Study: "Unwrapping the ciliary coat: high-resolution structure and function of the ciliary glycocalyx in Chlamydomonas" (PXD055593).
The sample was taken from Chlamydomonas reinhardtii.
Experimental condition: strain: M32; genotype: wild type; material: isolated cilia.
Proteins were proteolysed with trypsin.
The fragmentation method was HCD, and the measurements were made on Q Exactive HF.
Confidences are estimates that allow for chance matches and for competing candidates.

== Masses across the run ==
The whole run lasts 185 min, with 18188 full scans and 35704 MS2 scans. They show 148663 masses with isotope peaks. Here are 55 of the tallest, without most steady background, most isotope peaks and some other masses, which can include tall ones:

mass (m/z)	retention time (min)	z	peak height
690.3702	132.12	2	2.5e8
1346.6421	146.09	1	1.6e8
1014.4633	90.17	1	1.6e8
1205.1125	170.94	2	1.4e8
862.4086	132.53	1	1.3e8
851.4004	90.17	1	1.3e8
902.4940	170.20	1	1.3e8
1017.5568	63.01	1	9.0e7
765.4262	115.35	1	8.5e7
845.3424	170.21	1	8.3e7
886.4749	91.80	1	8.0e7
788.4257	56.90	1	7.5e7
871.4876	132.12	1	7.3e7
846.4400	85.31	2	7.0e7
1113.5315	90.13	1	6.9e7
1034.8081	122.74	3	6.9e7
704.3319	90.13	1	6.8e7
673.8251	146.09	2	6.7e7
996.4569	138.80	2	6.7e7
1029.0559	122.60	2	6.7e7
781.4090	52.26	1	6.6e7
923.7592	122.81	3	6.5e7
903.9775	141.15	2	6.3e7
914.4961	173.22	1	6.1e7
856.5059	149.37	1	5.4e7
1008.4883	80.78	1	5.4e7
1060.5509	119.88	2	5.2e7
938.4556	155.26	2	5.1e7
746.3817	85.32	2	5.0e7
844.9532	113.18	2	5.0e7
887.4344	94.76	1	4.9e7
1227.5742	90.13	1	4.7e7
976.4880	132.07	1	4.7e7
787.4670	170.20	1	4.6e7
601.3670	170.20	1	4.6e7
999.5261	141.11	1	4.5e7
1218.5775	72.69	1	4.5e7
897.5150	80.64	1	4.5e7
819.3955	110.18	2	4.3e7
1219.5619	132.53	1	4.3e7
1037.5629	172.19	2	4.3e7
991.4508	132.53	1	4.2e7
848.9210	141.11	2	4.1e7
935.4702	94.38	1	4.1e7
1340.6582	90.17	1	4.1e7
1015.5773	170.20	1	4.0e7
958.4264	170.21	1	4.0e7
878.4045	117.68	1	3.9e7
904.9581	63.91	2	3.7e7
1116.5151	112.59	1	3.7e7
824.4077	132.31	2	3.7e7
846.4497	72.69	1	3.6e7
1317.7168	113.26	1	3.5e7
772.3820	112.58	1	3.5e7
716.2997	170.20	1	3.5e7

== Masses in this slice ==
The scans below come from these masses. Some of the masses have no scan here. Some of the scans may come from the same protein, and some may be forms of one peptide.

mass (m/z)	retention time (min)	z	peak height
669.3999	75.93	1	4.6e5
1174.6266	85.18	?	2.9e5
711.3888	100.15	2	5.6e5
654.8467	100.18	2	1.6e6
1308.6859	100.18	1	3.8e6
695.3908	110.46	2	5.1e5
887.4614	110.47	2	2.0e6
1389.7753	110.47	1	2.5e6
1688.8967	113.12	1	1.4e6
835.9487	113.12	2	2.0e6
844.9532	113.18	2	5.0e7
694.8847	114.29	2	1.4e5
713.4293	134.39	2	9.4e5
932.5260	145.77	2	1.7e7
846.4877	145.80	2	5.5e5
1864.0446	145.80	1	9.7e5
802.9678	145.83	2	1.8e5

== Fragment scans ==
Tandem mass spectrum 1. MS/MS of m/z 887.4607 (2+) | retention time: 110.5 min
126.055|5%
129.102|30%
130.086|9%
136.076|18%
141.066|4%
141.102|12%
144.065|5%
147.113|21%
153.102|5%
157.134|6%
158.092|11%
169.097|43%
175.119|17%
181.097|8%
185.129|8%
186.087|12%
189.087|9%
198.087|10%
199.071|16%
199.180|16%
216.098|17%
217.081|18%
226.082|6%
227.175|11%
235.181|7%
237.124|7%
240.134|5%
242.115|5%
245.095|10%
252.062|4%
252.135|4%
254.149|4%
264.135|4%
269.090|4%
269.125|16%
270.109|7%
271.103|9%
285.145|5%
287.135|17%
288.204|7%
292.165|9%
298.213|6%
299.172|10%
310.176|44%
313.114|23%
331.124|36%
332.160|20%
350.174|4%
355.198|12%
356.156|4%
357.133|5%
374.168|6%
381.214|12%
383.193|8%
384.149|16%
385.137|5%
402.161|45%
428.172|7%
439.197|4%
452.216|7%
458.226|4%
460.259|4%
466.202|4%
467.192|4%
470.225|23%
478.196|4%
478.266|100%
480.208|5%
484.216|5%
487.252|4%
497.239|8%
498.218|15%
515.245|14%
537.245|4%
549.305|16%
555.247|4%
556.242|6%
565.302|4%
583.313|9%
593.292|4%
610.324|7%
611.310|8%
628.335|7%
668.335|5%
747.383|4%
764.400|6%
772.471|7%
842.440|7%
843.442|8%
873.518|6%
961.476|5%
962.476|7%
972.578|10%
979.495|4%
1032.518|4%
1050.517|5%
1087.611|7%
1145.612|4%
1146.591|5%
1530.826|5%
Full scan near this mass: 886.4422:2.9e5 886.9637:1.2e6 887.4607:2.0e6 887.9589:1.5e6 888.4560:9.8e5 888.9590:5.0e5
Labelled peaks: -
Match: not identified

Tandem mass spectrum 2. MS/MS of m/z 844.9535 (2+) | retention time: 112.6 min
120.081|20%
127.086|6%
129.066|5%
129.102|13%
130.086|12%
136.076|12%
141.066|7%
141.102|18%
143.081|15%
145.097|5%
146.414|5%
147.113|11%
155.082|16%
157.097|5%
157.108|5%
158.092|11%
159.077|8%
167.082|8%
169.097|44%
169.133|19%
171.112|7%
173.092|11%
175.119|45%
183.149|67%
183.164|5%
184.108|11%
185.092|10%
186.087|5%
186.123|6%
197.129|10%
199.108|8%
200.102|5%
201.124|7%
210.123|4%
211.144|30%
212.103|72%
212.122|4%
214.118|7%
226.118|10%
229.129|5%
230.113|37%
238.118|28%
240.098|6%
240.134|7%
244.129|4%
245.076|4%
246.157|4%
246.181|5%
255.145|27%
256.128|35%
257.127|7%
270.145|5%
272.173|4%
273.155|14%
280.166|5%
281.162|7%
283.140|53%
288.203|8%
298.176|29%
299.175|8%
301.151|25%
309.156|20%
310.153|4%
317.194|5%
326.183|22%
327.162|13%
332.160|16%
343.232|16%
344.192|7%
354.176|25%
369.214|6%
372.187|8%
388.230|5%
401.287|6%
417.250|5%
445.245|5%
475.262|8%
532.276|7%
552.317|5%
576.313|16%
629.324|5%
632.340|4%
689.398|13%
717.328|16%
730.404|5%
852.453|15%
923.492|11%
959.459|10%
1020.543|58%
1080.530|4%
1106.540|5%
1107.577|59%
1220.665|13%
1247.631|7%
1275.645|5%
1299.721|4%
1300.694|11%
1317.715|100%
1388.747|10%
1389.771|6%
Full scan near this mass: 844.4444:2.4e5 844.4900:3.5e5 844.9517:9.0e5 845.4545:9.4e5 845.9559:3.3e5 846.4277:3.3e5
Labelled peaks: 175.119 (y1 +R), 246.157 (y2 +A), 317.194 (y3 +A), 388.230 (y4 +A), 475.262 (y5 +S), 576.313 (y6 +T), 689.398 (y7 +L), 852.453 (y8 +Y), 923.492 (y9 +A), 1020.543 (y10 +P), 1107.577 (y11 +S), 1220.665 (y12 +I), 1317.715 (y13 +P), 1388.747 (y14 +A), 730.404 (y15(2+) +A), 129.066 (b2 +AG), 230.113 (b3 +T), 301.151 (b4 +A), 372.187 (b5 +A), 157.108 (y1-18), 158.092 (y1-17), 229.129 (y2-17), 1300.694 (y13-17), 212.103 (b3-18), 283.140 (b4-18), 354.176 (b5-18), 273.155 (a4), 344.192 (a5), 141.066 (int GT-18), 141.102 (int AP-28), 143.081 (int AA), 145.097 (int TA-28), 155.082 (int TA-18), 157.097 (int SP-28), 159.077 (int GT), 167.082 (int SP-18), 169.097 (int AP), 173.092 (int TA), 183.149 (int PI-28), 185.092 (int SP), 201.124 (int IS), 211.144 (int PI), 214.118 (int AAA), 226.118 (int TAA-18), 238.118 (int SPA-18), 240.134 (int AAP), 244.129 (int TAA), 256.128 (int SPA), 280.166 (int PIS-18), 298.176 (int PIS), 332.160 (int PAY), 369.214 (int APIS), 445.245 (int PAYL), 136.076 (Y immonium)
Match: AGTAAPISPAYLTSAAAR (99%)
From: Uncharacterized protein (CHLRE_09g392867v5, A0A2K3DCH9)

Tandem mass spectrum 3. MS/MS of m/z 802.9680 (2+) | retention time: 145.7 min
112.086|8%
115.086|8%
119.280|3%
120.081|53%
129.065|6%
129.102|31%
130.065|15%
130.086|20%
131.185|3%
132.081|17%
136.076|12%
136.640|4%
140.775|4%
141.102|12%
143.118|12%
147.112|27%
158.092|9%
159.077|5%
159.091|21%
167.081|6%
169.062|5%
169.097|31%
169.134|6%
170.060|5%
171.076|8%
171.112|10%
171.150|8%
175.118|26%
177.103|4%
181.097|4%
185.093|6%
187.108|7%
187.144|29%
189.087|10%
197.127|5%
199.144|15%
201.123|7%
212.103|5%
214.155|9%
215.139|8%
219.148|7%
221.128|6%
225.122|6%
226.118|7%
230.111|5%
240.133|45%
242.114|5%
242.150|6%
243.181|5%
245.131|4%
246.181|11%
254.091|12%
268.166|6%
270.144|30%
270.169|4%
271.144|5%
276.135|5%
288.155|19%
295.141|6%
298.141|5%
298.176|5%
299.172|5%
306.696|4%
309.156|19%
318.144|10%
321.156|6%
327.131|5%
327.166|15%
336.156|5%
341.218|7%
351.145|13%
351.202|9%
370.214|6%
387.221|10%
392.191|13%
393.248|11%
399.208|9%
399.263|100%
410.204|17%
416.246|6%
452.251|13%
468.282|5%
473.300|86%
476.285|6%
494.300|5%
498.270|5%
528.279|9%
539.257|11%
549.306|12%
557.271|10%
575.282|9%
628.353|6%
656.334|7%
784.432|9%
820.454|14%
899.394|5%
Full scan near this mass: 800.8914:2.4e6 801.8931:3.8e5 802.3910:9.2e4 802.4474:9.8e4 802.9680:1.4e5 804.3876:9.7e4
Labelled peaks: 147.112 (y1 +K), 246.181 (y2 +V), 393.248 (y3 +F), 494.300 (y4 +T), 820.454 (y8), 189.087 (b2 +TS), 288.155 (b3 +V), 387.221 (b4 +V), 129.102 (y1-18), 130.086 (y1-17), 476.285 (y4-18), 171.076 (b2-18), 270.144 (b3-18), 468.282 (b5-18), 120.081 (F immonium)
Match: TSVVVVSLPAASTFVK (99%)
From: Uncharacterized protein (CHLRE_09g392867v5, A0A2K3DCH9)

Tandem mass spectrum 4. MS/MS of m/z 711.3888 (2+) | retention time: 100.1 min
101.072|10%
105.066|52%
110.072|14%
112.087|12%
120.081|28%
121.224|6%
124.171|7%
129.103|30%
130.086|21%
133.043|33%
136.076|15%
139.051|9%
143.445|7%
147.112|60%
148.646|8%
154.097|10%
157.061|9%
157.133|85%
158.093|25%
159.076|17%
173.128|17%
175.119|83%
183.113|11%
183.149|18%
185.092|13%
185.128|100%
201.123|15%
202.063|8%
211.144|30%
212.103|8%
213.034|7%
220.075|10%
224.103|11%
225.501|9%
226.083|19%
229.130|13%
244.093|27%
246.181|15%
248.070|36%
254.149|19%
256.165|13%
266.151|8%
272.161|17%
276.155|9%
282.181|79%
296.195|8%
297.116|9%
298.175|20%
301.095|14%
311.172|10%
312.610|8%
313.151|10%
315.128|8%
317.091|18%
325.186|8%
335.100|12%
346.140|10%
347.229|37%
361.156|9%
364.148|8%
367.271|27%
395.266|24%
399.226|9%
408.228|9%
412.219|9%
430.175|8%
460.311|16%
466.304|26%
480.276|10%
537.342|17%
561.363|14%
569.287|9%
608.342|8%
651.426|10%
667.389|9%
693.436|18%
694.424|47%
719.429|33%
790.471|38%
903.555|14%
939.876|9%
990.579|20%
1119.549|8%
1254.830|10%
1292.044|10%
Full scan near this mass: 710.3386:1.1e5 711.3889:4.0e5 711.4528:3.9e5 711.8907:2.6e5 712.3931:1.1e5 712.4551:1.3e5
Labelled peaks: 147.112 (y1 +K), 246.181 (y2 +V), 347.229 (y3 +T), 460.311 (y4 +L), 561.363 (y5 +T), 719.429 (y7 +GT), 790.471 (y8 +A), 903.555 (y9 +L), 990.579 (y10 +S), 185.128 (b2 +LA), 272.161 (b3 +S), 129.103 (y1-18), 130.086 (y1-17), 254.149 (b3-18), 157.133 (a2), 317.091 (int SC[+57.0215]S-18), 335.100 (int SC[+57.0215]S), 361.156 (int C[+57.0215]SL), 133.043 (C(cam) immonium)
Match: LASC[+57.0215]SLAGTTLTVK (99%)
From: Uncharacterized protein (CHLRE_09g392867v5, A0A2K3DCH9)

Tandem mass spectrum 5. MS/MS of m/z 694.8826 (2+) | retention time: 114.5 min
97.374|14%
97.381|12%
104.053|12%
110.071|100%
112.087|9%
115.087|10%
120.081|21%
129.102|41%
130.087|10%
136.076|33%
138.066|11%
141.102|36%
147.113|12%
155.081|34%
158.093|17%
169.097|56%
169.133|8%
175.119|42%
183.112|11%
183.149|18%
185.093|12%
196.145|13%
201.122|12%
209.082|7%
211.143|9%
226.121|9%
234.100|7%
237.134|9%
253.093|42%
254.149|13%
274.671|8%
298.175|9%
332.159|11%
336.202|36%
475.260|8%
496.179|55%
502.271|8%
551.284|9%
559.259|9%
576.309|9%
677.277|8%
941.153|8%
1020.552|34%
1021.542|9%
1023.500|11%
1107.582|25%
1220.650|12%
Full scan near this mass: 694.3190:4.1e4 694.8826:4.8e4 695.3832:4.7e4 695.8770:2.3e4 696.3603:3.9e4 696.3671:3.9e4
Relative to scan 2, this peptide measures about 300.14 Da lighter. Shared peaks include scan 2's y1, y5, y6, y10, y11 and y12.
Labelled peaks: 175.119 (y1 +R), 475.260 (y5), 576.309 (y6 +T), 1020.552 (y10), 1107.582 (y11 +S), 1220.650 (y12 +I), 169.097 (b2 +AP), 158.093 (y1-17), 502.271 (y10-17(2+)), 141.102 (a2), 298.175 (int PIS), 332.159 (int PAY), 112.087 (R-17 immonium), 136.076 (Y immonium)
Match: APISPAYLTSAAAR (85%) or something unlisted (15%)
From: Uncharacterized protein (CHLRE_09g392867v5, A0A2K3DCH9)

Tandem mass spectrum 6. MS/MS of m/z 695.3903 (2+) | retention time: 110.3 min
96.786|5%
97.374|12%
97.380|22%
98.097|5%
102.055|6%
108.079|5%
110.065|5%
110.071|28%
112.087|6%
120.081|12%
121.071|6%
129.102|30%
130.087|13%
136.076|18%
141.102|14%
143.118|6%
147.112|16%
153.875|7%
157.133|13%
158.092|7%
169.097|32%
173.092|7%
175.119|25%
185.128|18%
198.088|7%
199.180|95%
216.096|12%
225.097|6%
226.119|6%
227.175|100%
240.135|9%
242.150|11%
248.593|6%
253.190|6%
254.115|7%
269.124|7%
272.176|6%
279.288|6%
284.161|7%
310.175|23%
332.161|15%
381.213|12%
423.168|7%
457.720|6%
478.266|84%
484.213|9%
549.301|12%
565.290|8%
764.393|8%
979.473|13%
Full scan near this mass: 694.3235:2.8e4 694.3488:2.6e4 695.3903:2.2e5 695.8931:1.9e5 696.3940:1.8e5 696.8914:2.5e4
Labelled peaks: 147.112 (y1 +K), 310.175 (y2 +Y), 381.213 (y3 +A), 478.266 (y4 +P), 549.301 (y5 +A), 764.393 (y7 +NT), 979.473 (y10 +GSA), 227.175 (b2 +LL), 129.102 (y1-18), 130.087 (y1-17), 199.180 (a2), 141.102 (int AP-28), 157.133 (int LA-28), 169.097 (int AP), 173.092 (int TA), 185.128 (int LA), 198.088 (int NT-18), 216.096 (int NT), 240.135 (int APA), 242.150 (int LAG), 332.161 (int PAY), 136.076 (Y immonium)
Match: LLLAGSANTAPAYK (99%)
From: Uncharacterized protein (CHLRE_09g392867v5, A0A2K3DCH9)

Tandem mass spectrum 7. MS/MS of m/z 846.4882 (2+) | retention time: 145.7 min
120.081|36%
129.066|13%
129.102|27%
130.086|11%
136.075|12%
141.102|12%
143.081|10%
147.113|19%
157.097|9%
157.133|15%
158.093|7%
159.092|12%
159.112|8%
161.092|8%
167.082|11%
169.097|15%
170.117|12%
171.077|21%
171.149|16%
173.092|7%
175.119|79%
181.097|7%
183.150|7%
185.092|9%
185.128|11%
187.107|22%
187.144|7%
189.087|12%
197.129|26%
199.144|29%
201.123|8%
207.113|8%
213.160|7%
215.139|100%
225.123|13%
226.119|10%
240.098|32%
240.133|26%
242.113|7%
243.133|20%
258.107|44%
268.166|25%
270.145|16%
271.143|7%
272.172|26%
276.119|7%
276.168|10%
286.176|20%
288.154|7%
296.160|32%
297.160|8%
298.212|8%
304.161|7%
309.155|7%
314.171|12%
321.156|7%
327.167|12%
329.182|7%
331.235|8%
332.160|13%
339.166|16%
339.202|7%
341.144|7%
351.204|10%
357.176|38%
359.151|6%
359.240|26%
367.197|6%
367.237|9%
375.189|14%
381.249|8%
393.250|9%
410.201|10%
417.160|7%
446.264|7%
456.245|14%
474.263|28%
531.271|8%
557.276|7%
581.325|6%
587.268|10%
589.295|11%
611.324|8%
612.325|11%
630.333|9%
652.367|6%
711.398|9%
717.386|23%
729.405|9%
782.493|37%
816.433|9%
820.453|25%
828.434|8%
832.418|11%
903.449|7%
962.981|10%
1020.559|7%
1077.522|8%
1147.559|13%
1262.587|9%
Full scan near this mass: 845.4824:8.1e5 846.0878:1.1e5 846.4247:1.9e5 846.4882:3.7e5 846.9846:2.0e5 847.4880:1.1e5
Relative to scan 3, the neutral mass is about 87.04 Da heavier. Shared peaks include scan 3's y1, y3 and y8. Shifted by that mass: that scan's b3 to 375.189 (b4 here), b4 to 474.263 (b5 here).
Labelled peaks: 147.113 (y1 +K), 393.250 (y3 +FV), 581.325 (y5 +ST), 652.367 (y6 +A), 820.453 (y8 +PA), 1020.559 (y10 +SL), 189.087 (b2 +ST), 276.119 (b3 +S), 375.189 (b4 +V), 474.263 (b5 +V), 129.102 (y1-18), 130.086 (y1-17), 171.077 (b2-18), 258.107 (b3-18), 357.176 (b4-18), 456.245 (b5-18), 161.092 (a2), 446.264 (a5), 240.133 (int PAA), 268.166 (int SVV-18), 270.145 (int TSV-18), 286.176 (int SVV), 288.154 (int TSV), 298.212 (int VVV), 327.167 (int PAAS), 120.081 (F immonium)
Match: STSVVVVSLPAASTFVK (99%)
From: Uncharacterized protein (CHLRE_09g392867v5, A0A2K3DCH9)

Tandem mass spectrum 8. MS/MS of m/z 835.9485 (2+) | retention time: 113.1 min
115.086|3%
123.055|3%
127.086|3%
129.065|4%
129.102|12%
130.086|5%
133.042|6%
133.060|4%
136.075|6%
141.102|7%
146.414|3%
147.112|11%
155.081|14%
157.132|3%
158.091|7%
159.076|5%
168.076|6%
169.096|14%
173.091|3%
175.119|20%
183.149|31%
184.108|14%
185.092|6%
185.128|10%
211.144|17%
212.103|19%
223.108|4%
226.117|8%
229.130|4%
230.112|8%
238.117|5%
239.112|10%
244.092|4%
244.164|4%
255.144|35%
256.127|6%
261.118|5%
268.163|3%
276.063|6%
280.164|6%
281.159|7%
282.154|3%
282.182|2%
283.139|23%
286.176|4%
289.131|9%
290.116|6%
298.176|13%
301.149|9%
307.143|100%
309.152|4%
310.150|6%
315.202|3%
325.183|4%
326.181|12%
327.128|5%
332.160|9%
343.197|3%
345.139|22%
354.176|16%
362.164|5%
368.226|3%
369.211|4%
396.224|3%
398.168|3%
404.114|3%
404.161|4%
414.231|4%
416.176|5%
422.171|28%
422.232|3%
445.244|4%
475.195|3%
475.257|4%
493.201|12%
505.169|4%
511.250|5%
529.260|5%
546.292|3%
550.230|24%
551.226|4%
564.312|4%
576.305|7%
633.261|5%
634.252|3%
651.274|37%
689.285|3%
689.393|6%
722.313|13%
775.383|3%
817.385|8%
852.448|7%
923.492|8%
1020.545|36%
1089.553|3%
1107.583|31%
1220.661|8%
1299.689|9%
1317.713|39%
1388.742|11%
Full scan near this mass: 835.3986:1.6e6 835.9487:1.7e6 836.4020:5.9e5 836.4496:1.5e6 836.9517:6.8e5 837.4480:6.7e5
Labelled peaks: 175.119 (y1 +R), 475.257 (y5), 576.305 (y6 +T), 689.393 (y7 +L), 852.448 (y8 +Y), 923.492 (y9 +A), 1020.545 (y10 +P), 1107.583 (y11 +S), 1220.661 (y12 +I), 1317.713 (y13 +P), 1388.742 (y14 +A), 129.065 (b2 +AG), 212.103 (b3 +T[-18.0106]), 283.139 (b4 +A), 354.176 (b5 +A), 564.312 (b7 +PI), 158.091 (y1-17), 229.130 (y2-17), 184.108 (a3), 255.144 (a4), 326.181 (a5), 226.117 (int T[-18.0106]AA), 230.112 (int SAA), 238.117 (int SPA-18), 256.127 (int SPA), 280.164 (int PIS-18), 282.182 (int API), 298.176 (int PIS), 301.149 (int SAAA), 332.160 (int PAY), 369.211 (int APIS), 445.244 (int PAYL), 546.292 (int PAYLT), 136.075 (Y immonium)
Match: AGT[-18.0106]AAPISPAYLTSAAAR (30%) or something unlisted (70%)
From: Uncharacterized protein (CHLRE_09g392867v5, A0A2K3DCH9), if the peptide is right

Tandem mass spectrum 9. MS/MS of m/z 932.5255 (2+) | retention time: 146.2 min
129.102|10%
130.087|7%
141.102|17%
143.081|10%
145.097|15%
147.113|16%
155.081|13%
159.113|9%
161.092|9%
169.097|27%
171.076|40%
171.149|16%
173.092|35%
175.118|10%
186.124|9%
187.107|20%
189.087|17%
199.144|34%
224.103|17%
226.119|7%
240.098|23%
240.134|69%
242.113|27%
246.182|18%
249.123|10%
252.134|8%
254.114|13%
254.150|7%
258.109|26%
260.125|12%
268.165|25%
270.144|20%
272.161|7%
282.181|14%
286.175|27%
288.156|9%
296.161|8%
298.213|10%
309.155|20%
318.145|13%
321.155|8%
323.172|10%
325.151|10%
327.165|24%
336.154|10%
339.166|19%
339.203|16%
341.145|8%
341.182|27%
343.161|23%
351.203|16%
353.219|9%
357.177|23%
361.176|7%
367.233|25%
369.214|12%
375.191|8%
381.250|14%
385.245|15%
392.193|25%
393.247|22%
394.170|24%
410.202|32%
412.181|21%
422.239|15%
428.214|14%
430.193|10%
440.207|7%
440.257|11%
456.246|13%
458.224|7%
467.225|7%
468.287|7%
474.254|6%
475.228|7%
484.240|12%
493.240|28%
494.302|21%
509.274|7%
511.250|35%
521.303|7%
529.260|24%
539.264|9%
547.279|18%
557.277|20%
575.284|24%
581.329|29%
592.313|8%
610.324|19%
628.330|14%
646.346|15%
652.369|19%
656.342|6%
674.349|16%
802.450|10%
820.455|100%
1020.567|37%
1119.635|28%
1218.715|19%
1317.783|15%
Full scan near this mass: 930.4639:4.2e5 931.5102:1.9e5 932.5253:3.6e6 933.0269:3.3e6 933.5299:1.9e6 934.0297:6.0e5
Against scan 7, the neutral mass is about 172.07 Da heavier. Shared peaks include scan 7's y1, y3, y5, y6, y8 and y10. Shifted by that mass: that scan's b5 to 646.346 (b7 here).
Labelled peaks: 147.113 (y1 +K), 246.182 (y2 +V), 393.247 (y3 +F), 494.302 (y4 +T), 581.329 (y5 +S), 652.369 (y6 +A), 820.455 (y8 +PA), 1020.567 (y10 +SL), 1119.635 (y11 +V), 1218.715 (y12 +V), 1317.783 (y13 +V), 173.092 (b2 +AT), 260.125 (b3 +S), 361.176 (b4 +T), 547.279 (b6 +SV), 646.346 (b7 +V), 129.102 (y1-18), 130.087 (y1-17), 802.450 (y8-18), 155.081 (b2-18), 242.113 (b3-18), 343.161 (b4-18), 430.193 (b5-18), 529.260 (b6-18), 628.330 (b7-18), 145.097 (a2), 240.134 (int PAA), 268.165 (int SVV-18), 270.144 (int TSV-18), 282.181 (int LPA), 286.175 (int SVV), 288.156 (int TSV), 298.213 (int VVV), 318.145 (int STF-18), 327.165 (int PAAS), 336.154 (int STF), 353.219 (int LPAA), 369.214 (int SLPA), 375.191 (int STSV), 385.245 (int SVVV), 428.214 (int PAAST), 575.284 (int PAASTF)
Match: ATSTSVVVVSLPAASTFVK (99%)
From: Uncharacterized protein (CHLRE_09g392867v5, A0A2K3DCH9)

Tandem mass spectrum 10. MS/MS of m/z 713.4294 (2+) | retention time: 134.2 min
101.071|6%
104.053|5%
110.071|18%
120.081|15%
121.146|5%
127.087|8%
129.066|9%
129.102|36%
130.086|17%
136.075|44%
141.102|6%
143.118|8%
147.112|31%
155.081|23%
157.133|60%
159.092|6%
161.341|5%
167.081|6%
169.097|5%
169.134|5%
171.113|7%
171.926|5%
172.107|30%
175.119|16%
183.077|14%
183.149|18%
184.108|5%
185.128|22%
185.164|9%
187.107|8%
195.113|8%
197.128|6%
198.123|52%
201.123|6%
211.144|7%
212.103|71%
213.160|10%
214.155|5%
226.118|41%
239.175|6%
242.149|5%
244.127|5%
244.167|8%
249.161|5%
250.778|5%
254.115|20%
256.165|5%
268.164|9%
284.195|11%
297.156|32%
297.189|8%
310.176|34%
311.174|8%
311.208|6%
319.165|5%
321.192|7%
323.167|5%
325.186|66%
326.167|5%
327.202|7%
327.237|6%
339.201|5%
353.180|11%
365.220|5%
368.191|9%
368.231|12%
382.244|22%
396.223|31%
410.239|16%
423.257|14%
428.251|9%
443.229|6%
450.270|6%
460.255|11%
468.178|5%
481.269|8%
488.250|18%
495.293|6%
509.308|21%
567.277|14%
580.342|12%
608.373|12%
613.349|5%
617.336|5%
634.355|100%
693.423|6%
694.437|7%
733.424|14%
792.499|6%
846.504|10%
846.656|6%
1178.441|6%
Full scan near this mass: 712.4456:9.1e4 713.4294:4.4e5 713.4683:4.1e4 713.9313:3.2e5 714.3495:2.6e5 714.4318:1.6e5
Labelled peaks: 147.112 (y1 +K), 310.176 (y2 +Y), 423.257 (y3 +L), 634.355 (y5 +PN), 733.424 (y6 +V), 846.504 (y7 +I), 185.128 (b2 +AL), 256.165 (b3 +A), 339.201 (b4 +T[-18.0106]), 410.239 (b5 +A), 481.269 (b6 +A), 580.342 (b7 +V), 693.423 (b8 +I), 792.499 (b9 +V), 129.102 (y1-18), 130.086 (y1-17), 617.336 (y5-17), 321.192 (b4-18), 157.133 (a2), 311.208 (a4), 382.244 (a5), 226.118 (int AT[-18.0106]A), 242.149 (int AAV), 268.164 (int LAT[-18.0106]), 284.195 (int AVI), 297.156 (int AT[-18.0106]AA), 325.186 (int PNL), 488.250 (int PNLY), 136.075 (Y immonium)
Match: ALAT[-18.0106]AAVIVPNLYK (85%) or something unlisted (15%)
From: Uncharacterized protein (CHLRE_09g392867v5, A0A2K3DCH9)

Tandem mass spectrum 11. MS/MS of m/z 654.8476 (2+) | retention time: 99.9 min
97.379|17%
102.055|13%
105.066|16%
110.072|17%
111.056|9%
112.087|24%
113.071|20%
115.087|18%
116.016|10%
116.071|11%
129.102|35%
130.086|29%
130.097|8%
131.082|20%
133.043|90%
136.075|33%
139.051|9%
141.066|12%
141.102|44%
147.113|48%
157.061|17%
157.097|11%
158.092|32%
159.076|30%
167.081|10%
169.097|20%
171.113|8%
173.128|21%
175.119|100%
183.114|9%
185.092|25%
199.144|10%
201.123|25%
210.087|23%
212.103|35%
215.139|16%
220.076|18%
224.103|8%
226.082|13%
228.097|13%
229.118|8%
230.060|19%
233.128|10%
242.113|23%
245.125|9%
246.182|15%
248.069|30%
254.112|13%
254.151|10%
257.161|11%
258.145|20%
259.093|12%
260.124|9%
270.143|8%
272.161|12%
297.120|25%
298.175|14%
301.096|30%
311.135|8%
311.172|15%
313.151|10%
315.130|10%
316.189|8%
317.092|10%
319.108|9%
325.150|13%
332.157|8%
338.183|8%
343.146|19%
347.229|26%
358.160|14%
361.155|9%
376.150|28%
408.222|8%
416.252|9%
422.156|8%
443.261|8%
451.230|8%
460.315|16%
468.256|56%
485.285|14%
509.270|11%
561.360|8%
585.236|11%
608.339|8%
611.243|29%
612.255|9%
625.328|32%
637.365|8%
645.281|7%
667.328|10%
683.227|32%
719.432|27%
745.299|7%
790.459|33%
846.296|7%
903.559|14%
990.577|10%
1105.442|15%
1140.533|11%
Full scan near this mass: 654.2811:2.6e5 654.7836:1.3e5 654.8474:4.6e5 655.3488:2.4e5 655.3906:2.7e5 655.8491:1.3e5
Relative to scan 4, this peptide measures about 113.08 Da lighter. The two peak together, so the shorter may have broken off the longer in the ion source. Recurring here: scan 4's y2, y3, y4, y5, y7, y8, y9 and y10. Moved by the same mass: scan 4's b3 to 159.076 (b2 here).
Labelled peaks: 147.113 (y1 +K), 246.182 (y2 +V), 347.229 (y3 +T), 460.315 (y4 +L), 561.360 (y5 +T), 719.432 (y7 +GT), 790.459 (y8 +A), 903.559 (y9 +L), 990.577 (y10 +S), 159.076 (b2 +AS), 319.108 (b3 +C[+57.0215]), 129.102 (y1-18), 130.086 (y1-17), 141.066 (b2-18), 301.096 (b3-18), 131.082 (a2), 133.043 (C(cam) immonium)
Match: ASC[+57.0215]SLAGTTLTVK (99%)
From: Uncharacterized protein (CHLRE_09g392867v5, A0A2K3DCH9)

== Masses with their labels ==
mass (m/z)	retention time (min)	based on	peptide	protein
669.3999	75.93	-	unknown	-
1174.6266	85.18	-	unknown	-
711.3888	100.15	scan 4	LASC[+57.0215]SLAGTTLTVK	Uncharacterized protein (A0A2K3DCH9)
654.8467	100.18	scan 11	ASC[+57.0215]SLAGTTLTVK	Uncharacterized protein (A0A2K3DCH9)
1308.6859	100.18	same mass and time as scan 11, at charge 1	ASC[+57.0215]SLAGTTLTVK	Uncharacterized protein (A0A2K3DCH9)
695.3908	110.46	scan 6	LLLAGSANTAPAYK	Uncharacterized protein (A0A2K3DCH9)
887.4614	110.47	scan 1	unknown	-
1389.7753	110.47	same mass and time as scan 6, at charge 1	LLLAGSANTAPAYK	Uncharacterized protein (A0A2K3DCH9)
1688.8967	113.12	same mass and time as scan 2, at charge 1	AGTAAPISPAYLTSAAAR	Uncharacterized protein (A0A2K3DCH9)
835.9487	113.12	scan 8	AGT[-18.0106]AAPISPAYLTSAAAR (only a guess)	Uncharacterized protein (A0A2K3DCH9), if the peptide is right
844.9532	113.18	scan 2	AGTAAPISPAYLTSAAAR	Uncharacterized protein (A0A2K3DCH9)
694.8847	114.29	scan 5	APISPAYLTSAAAR	Uncharacterized protein (A0A2K3DCH9)
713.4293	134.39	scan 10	ALAT[-18.0106]AAVIVPNLYK	Uncharacterized protein (A0A2K3DCH9)
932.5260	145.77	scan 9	ATSTSVVVVSLPAASTFVK	Uncharacterized protein (A0A2K3DCH9)
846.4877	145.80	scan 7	STSVVVVSLPAASTFVK	Uncharacterized protein (A0A2K3DCH9)
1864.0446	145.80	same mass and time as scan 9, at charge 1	ATSTSVVVVSLPAASTFVK	Uncharacterized protein (A0A2K3DCH9)
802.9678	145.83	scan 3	TSVVVVSLPAASTFVK	Uncharacterized protein (A0A2K3DCH9)

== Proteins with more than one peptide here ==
- Scans 2, 3, 4, 5, 6, 7, 9, 10 and 11: 9 peptides of Uncharacterized protein (CHLRE_09g392867v5, A0A2K3DCH9). These scans cover residues 1037-1055, 1196-1209, 1232-1259 and 1355-1372 of its 4389 residues. Scan 8 may belong here too.